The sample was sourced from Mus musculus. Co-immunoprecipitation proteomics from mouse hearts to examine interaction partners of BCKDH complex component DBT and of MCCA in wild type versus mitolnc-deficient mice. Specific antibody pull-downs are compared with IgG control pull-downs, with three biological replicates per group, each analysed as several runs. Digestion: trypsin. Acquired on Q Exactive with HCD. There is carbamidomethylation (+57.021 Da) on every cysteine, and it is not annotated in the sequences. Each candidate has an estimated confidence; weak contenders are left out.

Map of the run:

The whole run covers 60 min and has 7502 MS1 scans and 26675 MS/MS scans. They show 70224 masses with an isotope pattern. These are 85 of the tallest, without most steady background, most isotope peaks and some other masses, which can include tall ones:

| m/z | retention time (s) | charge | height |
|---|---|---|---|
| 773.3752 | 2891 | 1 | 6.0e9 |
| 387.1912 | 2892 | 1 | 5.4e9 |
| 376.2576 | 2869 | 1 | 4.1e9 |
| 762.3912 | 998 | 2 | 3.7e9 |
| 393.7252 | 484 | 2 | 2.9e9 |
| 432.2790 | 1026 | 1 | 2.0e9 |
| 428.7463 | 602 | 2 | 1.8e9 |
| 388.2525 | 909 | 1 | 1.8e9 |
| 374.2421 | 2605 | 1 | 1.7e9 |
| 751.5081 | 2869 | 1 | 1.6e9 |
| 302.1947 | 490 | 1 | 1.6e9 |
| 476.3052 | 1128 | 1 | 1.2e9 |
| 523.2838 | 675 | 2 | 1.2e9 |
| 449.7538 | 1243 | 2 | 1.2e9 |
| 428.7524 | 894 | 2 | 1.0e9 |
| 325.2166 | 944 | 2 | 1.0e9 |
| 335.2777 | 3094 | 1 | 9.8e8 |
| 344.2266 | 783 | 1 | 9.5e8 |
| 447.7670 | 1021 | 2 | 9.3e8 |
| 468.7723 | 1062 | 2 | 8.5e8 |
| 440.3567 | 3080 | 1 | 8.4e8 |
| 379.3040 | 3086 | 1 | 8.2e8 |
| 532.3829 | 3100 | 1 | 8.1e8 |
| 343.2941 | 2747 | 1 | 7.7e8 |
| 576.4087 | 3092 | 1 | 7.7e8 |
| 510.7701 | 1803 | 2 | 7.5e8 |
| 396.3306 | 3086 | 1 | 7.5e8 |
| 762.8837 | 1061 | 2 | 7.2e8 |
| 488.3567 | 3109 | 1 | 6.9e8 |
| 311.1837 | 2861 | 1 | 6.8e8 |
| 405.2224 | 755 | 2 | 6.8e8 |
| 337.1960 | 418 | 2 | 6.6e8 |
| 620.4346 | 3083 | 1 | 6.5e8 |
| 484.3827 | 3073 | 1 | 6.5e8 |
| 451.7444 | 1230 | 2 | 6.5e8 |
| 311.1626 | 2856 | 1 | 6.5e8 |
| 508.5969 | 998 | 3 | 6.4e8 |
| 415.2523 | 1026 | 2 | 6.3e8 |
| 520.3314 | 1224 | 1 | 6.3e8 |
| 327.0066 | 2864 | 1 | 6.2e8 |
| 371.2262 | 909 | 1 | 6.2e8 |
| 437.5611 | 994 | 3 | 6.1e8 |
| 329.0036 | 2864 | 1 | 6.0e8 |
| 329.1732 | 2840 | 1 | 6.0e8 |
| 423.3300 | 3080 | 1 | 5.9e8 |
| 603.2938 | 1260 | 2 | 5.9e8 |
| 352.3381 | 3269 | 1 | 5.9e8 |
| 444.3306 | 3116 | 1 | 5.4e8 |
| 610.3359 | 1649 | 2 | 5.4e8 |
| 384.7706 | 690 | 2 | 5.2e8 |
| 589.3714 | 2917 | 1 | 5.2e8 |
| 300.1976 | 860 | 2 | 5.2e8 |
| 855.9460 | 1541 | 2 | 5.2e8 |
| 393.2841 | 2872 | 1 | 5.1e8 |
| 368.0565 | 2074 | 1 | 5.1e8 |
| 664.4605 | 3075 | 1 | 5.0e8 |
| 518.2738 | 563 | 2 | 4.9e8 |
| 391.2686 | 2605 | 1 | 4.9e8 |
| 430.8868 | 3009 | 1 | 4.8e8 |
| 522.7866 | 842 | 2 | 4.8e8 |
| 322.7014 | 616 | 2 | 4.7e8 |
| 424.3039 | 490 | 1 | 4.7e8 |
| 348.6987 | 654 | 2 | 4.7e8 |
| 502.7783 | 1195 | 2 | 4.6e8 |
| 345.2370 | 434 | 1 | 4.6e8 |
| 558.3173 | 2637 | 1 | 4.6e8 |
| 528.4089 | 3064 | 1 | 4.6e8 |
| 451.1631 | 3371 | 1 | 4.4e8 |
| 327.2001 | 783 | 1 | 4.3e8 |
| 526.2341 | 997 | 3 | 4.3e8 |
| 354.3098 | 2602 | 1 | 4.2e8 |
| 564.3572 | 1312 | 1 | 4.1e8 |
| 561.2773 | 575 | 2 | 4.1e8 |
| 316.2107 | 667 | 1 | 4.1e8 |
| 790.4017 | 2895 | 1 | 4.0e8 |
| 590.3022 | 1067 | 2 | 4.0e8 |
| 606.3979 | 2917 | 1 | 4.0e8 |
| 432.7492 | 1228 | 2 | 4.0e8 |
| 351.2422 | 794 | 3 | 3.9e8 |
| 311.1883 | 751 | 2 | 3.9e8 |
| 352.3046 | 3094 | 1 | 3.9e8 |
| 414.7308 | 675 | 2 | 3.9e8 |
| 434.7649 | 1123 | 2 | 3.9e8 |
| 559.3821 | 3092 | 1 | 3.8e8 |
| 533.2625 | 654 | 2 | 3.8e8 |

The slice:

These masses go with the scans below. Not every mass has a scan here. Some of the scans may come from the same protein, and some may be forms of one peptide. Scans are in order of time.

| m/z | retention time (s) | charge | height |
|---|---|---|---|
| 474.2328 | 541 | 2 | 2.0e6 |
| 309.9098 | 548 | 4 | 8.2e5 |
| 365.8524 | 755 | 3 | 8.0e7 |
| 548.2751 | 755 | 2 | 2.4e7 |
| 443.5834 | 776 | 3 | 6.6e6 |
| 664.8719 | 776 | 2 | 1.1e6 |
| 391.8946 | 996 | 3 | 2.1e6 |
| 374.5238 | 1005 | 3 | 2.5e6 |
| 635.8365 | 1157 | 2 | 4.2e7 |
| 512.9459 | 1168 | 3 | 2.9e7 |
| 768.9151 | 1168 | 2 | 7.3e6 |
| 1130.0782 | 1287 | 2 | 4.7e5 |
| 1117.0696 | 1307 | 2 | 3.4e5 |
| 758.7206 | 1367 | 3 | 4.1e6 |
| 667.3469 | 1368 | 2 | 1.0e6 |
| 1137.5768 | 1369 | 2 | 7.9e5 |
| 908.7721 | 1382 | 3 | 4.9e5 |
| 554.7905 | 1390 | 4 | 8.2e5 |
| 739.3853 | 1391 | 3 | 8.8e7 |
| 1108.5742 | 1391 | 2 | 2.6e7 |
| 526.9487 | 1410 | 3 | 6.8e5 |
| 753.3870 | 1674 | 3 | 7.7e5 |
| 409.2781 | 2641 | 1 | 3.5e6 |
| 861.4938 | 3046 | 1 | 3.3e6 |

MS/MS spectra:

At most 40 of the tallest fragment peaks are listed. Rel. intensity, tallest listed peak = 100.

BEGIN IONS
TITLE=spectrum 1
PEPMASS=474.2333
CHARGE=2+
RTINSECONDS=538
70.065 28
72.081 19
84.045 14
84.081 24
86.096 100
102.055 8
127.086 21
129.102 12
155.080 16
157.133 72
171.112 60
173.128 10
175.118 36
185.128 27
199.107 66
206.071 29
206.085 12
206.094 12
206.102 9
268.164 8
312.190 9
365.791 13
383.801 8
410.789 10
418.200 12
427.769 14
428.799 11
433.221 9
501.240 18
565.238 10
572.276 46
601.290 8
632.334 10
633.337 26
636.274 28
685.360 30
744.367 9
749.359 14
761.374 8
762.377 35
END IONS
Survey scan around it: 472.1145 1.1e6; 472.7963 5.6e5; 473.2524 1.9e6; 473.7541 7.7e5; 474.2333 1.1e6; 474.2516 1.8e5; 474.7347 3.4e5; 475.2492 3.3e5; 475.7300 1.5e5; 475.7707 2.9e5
Best candidate: (+26)-TALAM(ox)GADR [70%]
Source protein: Electron transfer flavoprotein subunit beta (Etfb, Q9DCW4), if the peptide is right
Fragment assignments:
- immonium L/I, 86.10
- a2, 171.11
- y1, 175.12
- b2, 199.11
- b3, 312.19
- y4, 418.20
- y5-CH4SO, 501.24
- y5, 565.24
- y6-CH4SO, 572.28
- y6, 636.27
- y7-CH4SO, 685.36
- y7, 749.36

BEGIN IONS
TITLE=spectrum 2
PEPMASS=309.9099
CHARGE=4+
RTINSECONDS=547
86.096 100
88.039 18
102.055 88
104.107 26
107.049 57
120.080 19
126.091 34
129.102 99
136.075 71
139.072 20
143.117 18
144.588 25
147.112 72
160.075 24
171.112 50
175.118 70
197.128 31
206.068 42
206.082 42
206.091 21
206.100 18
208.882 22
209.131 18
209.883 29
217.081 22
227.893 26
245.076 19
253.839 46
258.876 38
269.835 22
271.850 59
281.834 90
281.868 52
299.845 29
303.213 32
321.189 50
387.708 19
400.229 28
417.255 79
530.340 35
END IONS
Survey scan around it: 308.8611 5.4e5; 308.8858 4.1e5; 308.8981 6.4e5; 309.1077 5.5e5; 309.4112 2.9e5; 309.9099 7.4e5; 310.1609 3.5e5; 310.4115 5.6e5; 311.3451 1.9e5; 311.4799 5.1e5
Best candidate: (ac)-KYEDEINKR [80%]
Source protein: Keratin, type II cytoskeletal 1 (KRT1, P04264, Homo sapiens) (or a close relative), a common contaminant, if the peptide is right
Fragment assignments:
- immonium L/I, 86.10
- immonium D, 88.04
- immonium E, 102.06
- immonium Y, 136.08
- a1, 143.12
- b1, 171.11
- y1, 175.12
- y3++, 209.13
- y2, 303.21
- y5-H2O++, 321.19
- y6++, 387.71
- y3-NH3, 400.23
- y3, 417.26
- y4, 530.34

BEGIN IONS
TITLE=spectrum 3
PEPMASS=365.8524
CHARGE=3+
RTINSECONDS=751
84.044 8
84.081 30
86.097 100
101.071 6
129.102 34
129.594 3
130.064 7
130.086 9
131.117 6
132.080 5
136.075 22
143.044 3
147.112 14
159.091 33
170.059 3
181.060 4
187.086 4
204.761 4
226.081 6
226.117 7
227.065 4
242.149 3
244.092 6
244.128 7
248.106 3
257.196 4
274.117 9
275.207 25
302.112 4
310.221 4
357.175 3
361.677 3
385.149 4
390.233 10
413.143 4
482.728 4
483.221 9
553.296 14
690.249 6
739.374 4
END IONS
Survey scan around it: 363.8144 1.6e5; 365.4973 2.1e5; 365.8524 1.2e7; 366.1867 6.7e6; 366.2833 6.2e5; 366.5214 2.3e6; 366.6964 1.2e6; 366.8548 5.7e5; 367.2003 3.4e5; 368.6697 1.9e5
Best candidate: IQDWYDKK [99%]
Source protein: Keratin, type I cytoskeletal 9 (KRT9, P35527, Homo sapiens) (or a close relative), a common contaminant
Fragment assignments:
- immonium Q-NH3, 84.04
- immonium K-NH3, 84.08
- immonium L/I, 86.10
- immonium Q, 101.07
- y1-H2O, 129.10
- y2-NH3++, 129.59
- y1-NH3, 130.09
- immonium Y, 136.08
- y1, 147.11
- immonium W, 159.09
- b2, 242.15
- internal-QD, 244.09
- internal-DK, 244.13
- y2-H2O, 257.20
- internal-DW-CO, 274.12
- y2, 275.21
- internal-DW, 302.11
- b3, 357.18
- y5-NH3++, 361.68
- y3, 390.23
- y7-H2O++, 482.73
- y7-NH3++, 483.22
- y4, 553.30
- y5, 739.37

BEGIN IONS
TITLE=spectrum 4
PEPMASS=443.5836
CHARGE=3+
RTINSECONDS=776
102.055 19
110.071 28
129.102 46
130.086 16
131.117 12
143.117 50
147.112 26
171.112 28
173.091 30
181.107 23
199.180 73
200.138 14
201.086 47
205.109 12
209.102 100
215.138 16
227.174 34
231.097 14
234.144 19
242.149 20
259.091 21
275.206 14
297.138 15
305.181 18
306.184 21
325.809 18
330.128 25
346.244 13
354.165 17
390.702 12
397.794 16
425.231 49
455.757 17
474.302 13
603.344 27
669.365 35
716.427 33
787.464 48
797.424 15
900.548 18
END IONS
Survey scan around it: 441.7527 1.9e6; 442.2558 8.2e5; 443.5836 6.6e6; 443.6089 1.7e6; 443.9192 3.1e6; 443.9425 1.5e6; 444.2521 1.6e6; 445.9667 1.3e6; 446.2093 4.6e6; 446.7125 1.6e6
Best candidate: VAEELALEQAKK [99%]
Source protein: MICOS complex subunit Mic19 (Chchd3, Q9CRB9)
Fragment assignments:
- immonium E, 102.06
- y1-H2O, 129.10
- y1-NH3, 130.09
- a2, 143.12
- y1, 147.11
- b2, 171.11
- y2, 275.21
- internal-AEE, 330.13
- y3, 346.24
- y4, 474.30
- y5, 603.34
- y6, 716.43
- y7, 787.46
- y8, 900.55

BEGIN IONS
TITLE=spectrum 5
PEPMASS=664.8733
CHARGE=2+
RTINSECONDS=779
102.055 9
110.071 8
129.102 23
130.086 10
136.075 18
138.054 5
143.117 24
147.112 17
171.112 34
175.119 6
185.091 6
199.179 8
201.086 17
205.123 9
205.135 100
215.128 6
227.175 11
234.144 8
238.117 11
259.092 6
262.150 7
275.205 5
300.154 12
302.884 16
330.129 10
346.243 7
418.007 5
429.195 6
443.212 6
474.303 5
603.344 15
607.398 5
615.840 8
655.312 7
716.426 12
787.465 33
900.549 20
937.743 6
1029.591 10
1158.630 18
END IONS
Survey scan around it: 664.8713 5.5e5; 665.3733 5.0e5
The same neutral mass as scan 4, in a different charge state and at about the same time. The peaks in common include scan 4's y1, y2, y3, y4, y5, y6, y7 and y8.
Best candidate: VAEELALEQAKK [99%]
Source protein: MICOS complex subunit Mic19 (Chchd3, Q9CRB9)
Fragment assignments:
- immonium E, 102.06
- y1-H2O, 129.10
- y1-NH3, 130.09
- a2, 143.12
- y1, 147.11
- b2, 171.11
- internal-AE, 201.09
- internal-EE, 259.09
- y2, 275.21
- b3, 300.15
- internal-AEE, 330.13
- y3, 346.24
- b4, 429.20
- internal-AEEL, 443.21
- y4, 474.30
- y5, 603.34
- y6, 716.43
- y7, 787.47
- y8, 900.55
- y9, 1029.59
- y10, 1158.63

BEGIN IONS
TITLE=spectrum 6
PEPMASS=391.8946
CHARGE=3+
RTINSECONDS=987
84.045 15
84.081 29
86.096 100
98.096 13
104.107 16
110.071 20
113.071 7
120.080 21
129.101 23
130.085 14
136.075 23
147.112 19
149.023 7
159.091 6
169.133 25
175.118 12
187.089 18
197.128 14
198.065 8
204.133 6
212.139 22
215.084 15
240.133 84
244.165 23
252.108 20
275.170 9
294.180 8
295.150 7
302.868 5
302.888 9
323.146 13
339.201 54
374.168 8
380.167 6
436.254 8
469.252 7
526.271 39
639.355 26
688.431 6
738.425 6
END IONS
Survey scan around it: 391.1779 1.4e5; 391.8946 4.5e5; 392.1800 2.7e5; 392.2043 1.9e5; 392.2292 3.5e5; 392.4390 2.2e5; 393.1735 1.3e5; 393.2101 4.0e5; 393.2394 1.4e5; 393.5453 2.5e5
Best candidate: (+26)-VNVPVIGGHAGK [90%]
Source protein: Malate dehydrogenase, mitochondrial (Mdh2, P08249)
Fragment assignments:
- immonium K-NH3, 84.08
- immonium L/I, 86.10
- a1, 98.10
- immonium H, 110.07
- y1-H2O, 129.10
- y1-NH3, 130.09
- y1, 147.11
- internal-VP-CO, 169.13
- internal-VP, 197.13
- y2, 204.13
- a2, 212.14
- b2, 240.13
- internal-GGH, 252.11
- y3, 275.17
- internal-GGHA, 323.15
- b3, 339.20
- b4, 436.25
- y5, 469.25
- y6, 526.27
- y7, 639.36
- y8, 738.43

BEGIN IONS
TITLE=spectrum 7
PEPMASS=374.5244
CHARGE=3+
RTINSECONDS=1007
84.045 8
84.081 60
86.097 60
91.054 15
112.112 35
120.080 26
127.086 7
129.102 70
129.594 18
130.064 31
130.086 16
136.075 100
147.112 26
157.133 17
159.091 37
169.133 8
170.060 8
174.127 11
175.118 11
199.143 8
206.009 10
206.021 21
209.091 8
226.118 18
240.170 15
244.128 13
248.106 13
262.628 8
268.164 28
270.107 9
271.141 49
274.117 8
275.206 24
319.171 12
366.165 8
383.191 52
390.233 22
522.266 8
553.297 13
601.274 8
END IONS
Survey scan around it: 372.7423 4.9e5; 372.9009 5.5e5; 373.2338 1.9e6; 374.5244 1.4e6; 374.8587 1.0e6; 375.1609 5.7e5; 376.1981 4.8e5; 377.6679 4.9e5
Against scan 3, this peptide measures about 26.02 Da heavier. Recurring here: that scan's y1, y2, y3 and y4. Shifted by that mass: scan 3's b2 to 268.16, b3 to 383.19.
Best candidate: (+26)-IQDWYDKK [90%]
Source protein: Keratin, type I cytoskeletal 9 (KRT9, P35527, Homo sapiens) (or a close relative), a common contaminant
Fragment assignments:
- immonium Q-NH3, 84.05
- immonium K-NH3, 84.08
- immonium L/I, 86.10
- a1, 112.11
- y1-H2O, 129.10
- y2-NH3++, 129.59
- y1-NH3, 130.09
- immonium Y, 136.08
- y1, 147.11
- immonium W, 159.09
- a2, 240.17
- internal-DK, 244.13
- b2, 268.16
- y2, 275.21
- b3-NH3, 366.17
- b3, 383.19
- y3, 390.23
- y4, 553.30

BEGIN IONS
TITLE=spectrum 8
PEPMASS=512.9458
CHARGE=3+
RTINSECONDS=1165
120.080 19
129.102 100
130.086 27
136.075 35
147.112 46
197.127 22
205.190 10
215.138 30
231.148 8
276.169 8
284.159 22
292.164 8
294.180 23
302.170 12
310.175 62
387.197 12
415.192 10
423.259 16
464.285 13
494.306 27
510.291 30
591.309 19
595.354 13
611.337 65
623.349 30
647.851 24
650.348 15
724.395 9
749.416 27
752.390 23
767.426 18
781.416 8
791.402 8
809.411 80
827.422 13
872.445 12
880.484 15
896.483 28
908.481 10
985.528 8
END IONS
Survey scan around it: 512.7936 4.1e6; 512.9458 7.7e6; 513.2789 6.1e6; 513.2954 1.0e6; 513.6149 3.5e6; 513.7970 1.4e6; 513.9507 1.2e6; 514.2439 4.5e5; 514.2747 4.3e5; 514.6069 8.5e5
Best candidate: ELIREEGVTSLYK [99%]
Source protein: Mitochondrial carnitine/acylcarnitine carrier protein (Slc25a20, Q9Z2Z6)
Fragment assignments:
- y1-H2O, 129.10
- y1-NH3, 130.09
- immonium Y, 136.08
- y1, 147.11
- a2, 215.14
- internal-TSL-H2O, 284.16
- y2-H2O, 292.16
- internal-TSL, 302.17
- y2, 310.18
- internal-REE, 415.19
- y3, 423.26
- b4-H2O, 494.31
- y4, 510.29
- y10++, 591.31
- y5, 611.34
- b5-H2O, 623.35
- y11++, 647.85
- y7-H2O, 749.42
- b6-H2O, 752.39
- y7, 767.43
- b7-H2O, 809.41
- b7, 827.42
- b8-H2O, 908.48

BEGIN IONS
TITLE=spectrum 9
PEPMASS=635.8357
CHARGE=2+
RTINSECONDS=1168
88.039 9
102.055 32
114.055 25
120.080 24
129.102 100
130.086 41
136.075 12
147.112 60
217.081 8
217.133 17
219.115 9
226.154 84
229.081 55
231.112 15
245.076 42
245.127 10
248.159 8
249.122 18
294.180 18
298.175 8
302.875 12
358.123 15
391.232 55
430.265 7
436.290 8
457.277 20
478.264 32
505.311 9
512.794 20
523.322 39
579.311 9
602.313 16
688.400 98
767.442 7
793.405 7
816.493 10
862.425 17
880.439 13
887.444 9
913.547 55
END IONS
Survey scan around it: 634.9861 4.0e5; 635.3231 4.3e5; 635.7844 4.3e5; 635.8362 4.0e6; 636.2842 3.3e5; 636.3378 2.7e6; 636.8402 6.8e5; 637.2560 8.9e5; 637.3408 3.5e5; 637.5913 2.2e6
Best candidate: (ac)-ADEPKPISPFK [99%]
Source protein: Mitochondrial carnitine/acylcarnitine carrier protein (Slc25a20, Q9Z2Z6)
Fragment assignments:
- immonium D, 88.04
- immonium E, 102.06
- b1, 114.06
- immonium F, 120.08
- y1-H2O, 129.10
- y1-NH3, 130.09
- y1, 147.11
- internal-DE-CO, 217.08
- internal-PF-CO, 217.13
- internal-PK, 226.15
- b2, 229.08
- internal-DE, 245.08
- internal-PF, 245.13
- y2, 294.18
- internal-PIS, 298.18
- b3, 358.12
- y3, 391.23
- internal-PKPI, 436.29
- y8++, 457.28
- y4, 478.26
- y9-H2O++, 512.79
- internal-PKPIS, 523.32
- y10++, 579.31
- y6, 688.40
- b7, 793.41
- y7, 816.49
- b8-H2O, 862.43
- b8, 880.44
- y8, 913.55

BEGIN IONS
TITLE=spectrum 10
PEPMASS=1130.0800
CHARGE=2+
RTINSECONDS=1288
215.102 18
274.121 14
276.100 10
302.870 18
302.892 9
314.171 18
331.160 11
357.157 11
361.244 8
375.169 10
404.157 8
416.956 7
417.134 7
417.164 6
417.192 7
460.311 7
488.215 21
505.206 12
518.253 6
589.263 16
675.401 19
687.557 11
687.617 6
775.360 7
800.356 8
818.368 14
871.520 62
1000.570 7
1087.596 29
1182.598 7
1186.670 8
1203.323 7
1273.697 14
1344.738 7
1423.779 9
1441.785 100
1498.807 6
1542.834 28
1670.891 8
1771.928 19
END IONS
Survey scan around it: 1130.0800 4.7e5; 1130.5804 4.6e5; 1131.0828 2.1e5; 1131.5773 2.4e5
Best candidate: unidentified

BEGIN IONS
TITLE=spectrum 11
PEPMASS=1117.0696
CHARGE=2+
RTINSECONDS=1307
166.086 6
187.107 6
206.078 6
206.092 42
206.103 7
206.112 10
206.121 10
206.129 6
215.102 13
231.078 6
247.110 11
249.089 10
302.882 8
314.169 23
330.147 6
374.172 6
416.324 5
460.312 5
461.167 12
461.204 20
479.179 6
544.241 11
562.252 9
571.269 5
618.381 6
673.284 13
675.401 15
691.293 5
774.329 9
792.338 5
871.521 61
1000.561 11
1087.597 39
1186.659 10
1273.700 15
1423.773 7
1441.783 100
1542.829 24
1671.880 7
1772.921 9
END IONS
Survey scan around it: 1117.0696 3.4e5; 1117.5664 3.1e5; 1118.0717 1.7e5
Best candidate: DVVM(ox)TQ(deam)TPASVSEPVGGTVTIK [99%]
Fragment assignments:
- a2, 187.11
- b2, 215.10
- internal-M(ox)T-H2O, 231.08
- internal-VM(ox), 247.11
- internal-M(ox)T, 249.09
- b3, 314.17
- y4, 460.31
- b4, 461.20
- internal-M(ox)TQ(deam)T, 479.18
- b5-H2O, 544.24
- b5, 562.25
- internal-PASVSE, 571.27
- y6, 618.38
- b6-H2O, 673.28
- y7, 675.40
- b6, 691.29
- b7-H2O, 774.33
- b7, 792.34
- y9, 871.52
- y10, 1000.56
- y11, 1087.60
- y12, 1186.66
- y13, 1273.70
- y15-H2O, 1423.77
- y15, 1441.78
- y16, 1542.83
- y17, 1671.88
- y18, 1772.92

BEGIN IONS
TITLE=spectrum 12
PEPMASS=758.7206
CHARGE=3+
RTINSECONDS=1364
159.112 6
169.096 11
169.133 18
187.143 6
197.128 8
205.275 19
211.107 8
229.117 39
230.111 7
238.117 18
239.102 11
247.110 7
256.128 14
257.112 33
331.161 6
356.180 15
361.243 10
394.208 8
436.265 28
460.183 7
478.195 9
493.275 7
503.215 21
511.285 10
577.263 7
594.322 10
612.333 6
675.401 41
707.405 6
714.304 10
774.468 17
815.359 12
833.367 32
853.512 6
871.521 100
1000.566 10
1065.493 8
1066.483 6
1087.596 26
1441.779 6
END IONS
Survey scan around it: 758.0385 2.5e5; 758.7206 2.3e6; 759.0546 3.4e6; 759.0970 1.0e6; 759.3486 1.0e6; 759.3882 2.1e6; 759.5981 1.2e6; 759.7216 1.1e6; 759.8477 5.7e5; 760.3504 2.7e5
Compared with scan 11, this peptide measures about 41.02 Da heavier. Recurring here: scan 11's y7, y9, y10, y11 and y15. Shifted by that mass: scan 11's b7 to 833.37.
Best candidate: (ac)-DVVM(ox)TQTPASVSEPVGGTVTIK [90%]
Fragment assignments:
- internal-PA, 169.10
- internal-PV-CO, 169.13
- internal-PV, 197.13
- a2, 229.12
- internal-TQ, 230.11
- internal-PAS-H2O, 238.12
- b2-H2O, 239.10
- internal-VM(ox), 247.11
- internal-PAS, 256.13
- b2, 257.11
- internal-TQT, 331.16
- b3, 356.18
- y3, 361.24
- y9++, 436.27
- internal-M(ox)TQT, 478.20
- b4, 503.22
- internal-PVGGTV, 511.29
- y7, 675.40
- b6-H2O, 714.30
- y8, 774.47
- b7-H2O, 815.36
- b7, 833.37
- y9-H2O, 853.51
- y9, 871.52
- y10, 1000.57
- y11, 1087.60
- y15, 1441.78

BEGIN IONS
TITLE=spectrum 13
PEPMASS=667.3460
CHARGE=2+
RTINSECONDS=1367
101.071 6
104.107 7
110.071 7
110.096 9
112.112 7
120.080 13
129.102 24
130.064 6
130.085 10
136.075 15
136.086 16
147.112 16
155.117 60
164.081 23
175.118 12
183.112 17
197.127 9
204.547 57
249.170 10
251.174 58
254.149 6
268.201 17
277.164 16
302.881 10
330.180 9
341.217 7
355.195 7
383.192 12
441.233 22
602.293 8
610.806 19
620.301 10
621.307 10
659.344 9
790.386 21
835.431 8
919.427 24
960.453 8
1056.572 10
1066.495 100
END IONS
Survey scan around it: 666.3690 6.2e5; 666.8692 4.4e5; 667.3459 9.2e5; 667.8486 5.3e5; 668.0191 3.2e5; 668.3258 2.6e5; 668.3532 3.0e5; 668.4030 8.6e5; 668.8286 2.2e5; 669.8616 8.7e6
Best candidate: (+26)-IKFEMEQNLR [35%]
Source protein: Keratin, type I cytoskeletal 9 (KRT9, P35527, Homo sapiens) (or a close relative), a common contaminant, if the peptide is right
Fragment assignments:
- immonium Q, 101.07
- a1, 112.11
- immonium F, 120.08
- y1, 175.12
- b2-NH3, 251.17
- b2, 268.20
- y5++, 330.18
- y5, 659.34
- y6, 790.39
- y7, 919.43
- y8, 1066.50

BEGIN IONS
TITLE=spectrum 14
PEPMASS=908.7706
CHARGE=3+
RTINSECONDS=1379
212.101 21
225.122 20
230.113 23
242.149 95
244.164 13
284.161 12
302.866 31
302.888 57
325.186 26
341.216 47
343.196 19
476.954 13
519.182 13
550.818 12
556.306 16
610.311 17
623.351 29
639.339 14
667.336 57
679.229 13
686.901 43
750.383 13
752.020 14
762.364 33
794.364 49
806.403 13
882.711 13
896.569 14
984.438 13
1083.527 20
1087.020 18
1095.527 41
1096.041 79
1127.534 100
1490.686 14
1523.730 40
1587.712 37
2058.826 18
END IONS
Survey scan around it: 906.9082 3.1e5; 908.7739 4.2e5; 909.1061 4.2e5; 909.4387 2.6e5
Best candidate: LQTQPPSLSGQPPM(ox)YSGTLDCFRK [30%]; or LQTQPPSLSGQPP(ox)MYSGTLDCFRK [5%]
Source protein: Mitochondrial carnitine/acylcarnitine carrier protein (Slc25a20, Q9Z2Z6), if the peptide is right
Fragment assignments, assuming the first:
- b2-NH3, 225.12
- b2, 242.15
- b3-H2O, 325.19
- b3, 343.20
- y4, 610.31
- y13-CH4SO++, 762.36
- y13++, 794.36
- y9, 1083.53
- y20-CH4SO++, 1095.53
- y20++, 1127.53
- y12, 1490.69
- y13-CH4SO, 1523.73
- y13, 1587.71

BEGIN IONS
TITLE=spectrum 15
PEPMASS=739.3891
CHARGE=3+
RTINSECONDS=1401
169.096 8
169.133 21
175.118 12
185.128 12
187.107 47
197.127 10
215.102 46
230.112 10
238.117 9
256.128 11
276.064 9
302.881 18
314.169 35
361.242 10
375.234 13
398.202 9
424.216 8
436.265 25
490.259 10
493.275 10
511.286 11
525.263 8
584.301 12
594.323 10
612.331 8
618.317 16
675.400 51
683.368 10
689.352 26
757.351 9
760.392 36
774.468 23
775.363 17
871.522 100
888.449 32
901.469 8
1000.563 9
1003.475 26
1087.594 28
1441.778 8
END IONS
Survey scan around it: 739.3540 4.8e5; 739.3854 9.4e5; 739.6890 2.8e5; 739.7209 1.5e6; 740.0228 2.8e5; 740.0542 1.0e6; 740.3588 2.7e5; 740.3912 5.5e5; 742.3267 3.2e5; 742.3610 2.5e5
Against scan 11, the neutral mass is about 16.98 Da lighter. Shared peaks include that scan's b2, b3, y7, y9, y10, y11 and y15. Shifted by that mass: scan 11's b7 to 775.36.
Best candidate: DVVMTQTPASVSEPVGGTVTIK [90%]
Fragment assignments:
- internal-PA, 169.10
- internal-PV-CO, 169.13
- a2, 187.11
- internal-PV, 197.13
- b2, 215.10
- internal-TQ, 230.11
- internal-PAS-H2O, 238.12
- internal-PAS, 256.13
- b3, 314.17
- y3, 361.24
- internal-QTPA, 398.20
- y9++, 436.27
- internal-PVGGTV, 511.29
- y7, 675.40
- b7-H2O, 757.35
- y8, 774.47
- b7, 775.36
- y9, 871.52
- y10, 1000.56
- y11, 1087.59
- y15, 1441.78

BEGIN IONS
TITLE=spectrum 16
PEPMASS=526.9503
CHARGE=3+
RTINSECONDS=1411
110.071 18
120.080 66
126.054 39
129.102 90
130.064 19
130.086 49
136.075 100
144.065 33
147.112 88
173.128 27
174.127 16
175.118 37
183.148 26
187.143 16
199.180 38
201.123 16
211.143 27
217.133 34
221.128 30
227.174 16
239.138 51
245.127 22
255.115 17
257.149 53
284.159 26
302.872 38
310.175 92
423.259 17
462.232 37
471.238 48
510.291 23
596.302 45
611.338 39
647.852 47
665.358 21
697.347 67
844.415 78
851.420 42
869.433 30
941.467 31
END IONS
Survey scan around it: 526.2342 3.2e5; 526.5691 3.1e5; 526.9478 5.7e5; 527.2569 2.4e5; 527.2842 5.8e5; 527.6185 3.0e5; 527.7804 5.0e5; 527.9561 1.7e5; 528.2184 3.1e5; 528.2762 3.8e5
Compared with scan 8, this peptide measures about 42.01 Da heavier. The peaks in common include scan 8's y1, y2, y3, y4, y5 and y11++. Shifted by that mass: that scan's b7 to 869.43.
Best candidate: (ac)-ELIREEGVTSLYK [85%]
Source protein: Mitochondrial carnitine/acylcarnitine carrier protein (Slc25a20, Q9Z2Z6)
Fragment assignments:
- y1-H2O, 129.10
- y1-NH3, 130.09
- immonium Y, 136.08
- a1, 144.07
- y1, 147.11
- a2, 257.15
- y2, 310.18
- y3, 423.26
- y4, 510.29
- y5, 611.34
- y11++, 647.85
- b5-H2O, 665.36
- b7-H2O, 851.42
- b7, 869.43

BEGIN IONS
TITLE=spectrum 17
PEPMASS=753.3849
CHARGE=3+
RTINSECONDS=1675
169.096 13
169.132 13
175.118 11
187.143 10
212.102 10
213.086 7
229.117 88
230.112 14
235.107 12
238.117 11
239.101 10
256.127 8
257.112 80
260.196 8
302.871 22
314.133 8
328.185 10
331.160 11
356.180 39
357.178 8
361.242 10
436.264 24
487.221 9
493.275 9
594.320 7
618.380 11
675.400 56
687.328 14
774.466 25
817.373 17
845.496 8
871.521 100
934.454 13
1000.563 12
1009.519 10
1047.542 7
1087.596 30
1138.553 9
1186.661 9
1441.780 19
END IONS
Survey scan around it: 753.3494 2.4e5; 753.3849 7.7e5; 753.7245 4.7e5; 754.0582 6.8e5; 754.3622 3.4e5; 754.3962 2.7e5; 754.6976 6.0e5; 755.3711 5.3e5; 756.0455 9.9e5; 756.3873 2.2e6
Against scan 12, the neutral mass is about 16.01 Da lighter. Recurring here: that scan's y3, y7, y8, y9, y9++, y10, y11 and y15. Shifted by that mass: that scan's b7 to 817.37.
Best candidate: (ac)-DVVMTQTPASVSEPVGGTVTIK [90%]
Fragment assignments:
- internal-PA, 169.10
- internal-TQ-H2O, 212.10
- a2, 229.12
- internal-TQ, 230.11
- internal-PAS-H2O, 238.12
- b2-H2O, 239.10
- internal-PAS, 256.13
- b2, 257.11
- y2, 260.20
- internal-SEP, 314.13
- a3, 328.19
- internal-TQT, 331.16
- b3, 356.18
- internal-TPAS, 357.18
- y3, 361.24
- y9++, 436.26
- b4, 487.22
- y6, 618.38
- y7, 675.40
- y8, 774.47
- b7, 817.37
- y9, 871.52
- y10, 1000.56
- y11, 1087.60
- y12, 1186.66
- y15, 1441.78

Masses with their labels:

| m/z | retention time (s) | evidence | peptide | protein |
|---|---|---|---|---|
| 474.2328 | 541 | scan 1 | (+26)-TALAM(ox)GADR (uncertain) | Etfb, if the peptide is right |
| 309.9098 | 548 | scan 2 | (ac)-KYEDEINKR (uncertain) | KRT1 of Homo sapiens (or a close relative), a contaminant, if the peptide is right |
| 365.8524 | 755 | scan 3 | IQDWYDKK | KRT9 of Homo sapiens (or a close relative), a contaminant |
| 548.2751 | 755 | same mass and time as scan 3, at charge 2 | IQDWYDKK | KRT9 of Homo sapiens (or a close relative), a contaminant |
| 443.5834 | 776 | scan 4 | VAEELALEQAKK | Chchd3 |
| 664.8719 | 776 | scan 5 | VAEELALEQAKK | Chchd3 |
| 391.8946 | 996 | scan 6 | (+26)-VNVPVIGGHAGK | Mdh2 |
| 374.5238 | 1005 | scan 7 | (+26)-IQDWYDKK | KRT9 of Homo sapiens (or a close relative), a contaminant |
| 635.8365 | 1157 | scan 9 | (ac)-ADEPKPISPFK | Slc25a20 |
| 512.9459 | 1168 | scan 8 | ELIREEGVTSLYK | Slc25a20 |
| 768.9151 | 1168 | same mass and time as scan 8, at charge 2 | ELIREEGVTSLYK | Slc25a20 |
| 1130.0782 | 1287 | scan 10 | no label | - |
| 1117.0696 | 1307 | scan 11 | DVVM(ox)TQ(deam)TPASVSEPVGGTVTIK | - |
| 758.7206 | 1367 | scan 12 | (ac)-DVVM(ox)TQTPASVSEPVGGTVTIK | - |
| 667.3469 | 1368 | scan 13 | (+26)-IKFEMEQNLR (only a guess) | KRT9 of Homo sapiens (or a close relative), a contaminant, if the peptide is right |
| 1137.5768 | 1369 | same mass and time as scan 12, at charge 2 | (ac)-DVVM(ox)TQTPASVSEPVGGTVTIK | - |
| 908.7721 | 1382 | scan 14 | LQTQPPSLSGQPPM(ox)YSGTLDCFRK (only a guess) | Slc25a20, if the peptide is right |
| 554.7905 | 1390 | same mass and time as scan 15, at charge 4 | DVVMTQTPASVSEPVGGTVTIK | - |
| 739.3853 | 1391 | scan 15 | DVVMTQTPASVSEPVGGTVTIK | - |
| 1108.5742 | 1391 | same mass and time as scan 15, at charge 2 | DVVMTQTPASVSEPVGGTVTIK | - |
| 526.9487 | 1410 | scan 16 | (ac)-ELIREEGVTSLYK | Slc25a20 |
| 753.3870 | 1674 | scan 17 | (ac)-DVVMTQTPASVSEPVGGTVTIK | - |
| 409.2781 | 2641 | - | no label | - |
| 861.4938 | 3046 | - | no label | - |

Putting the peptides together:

- Scans 8, 9 and 16: 2 peptides of Mitochondrial carnitine/acylcarnitine carrier protein (Slc25a20, Q9Z2Z6). These scans cover residues 2-12 and 255-267 of its 301 residues. Scan 14 may belong here too.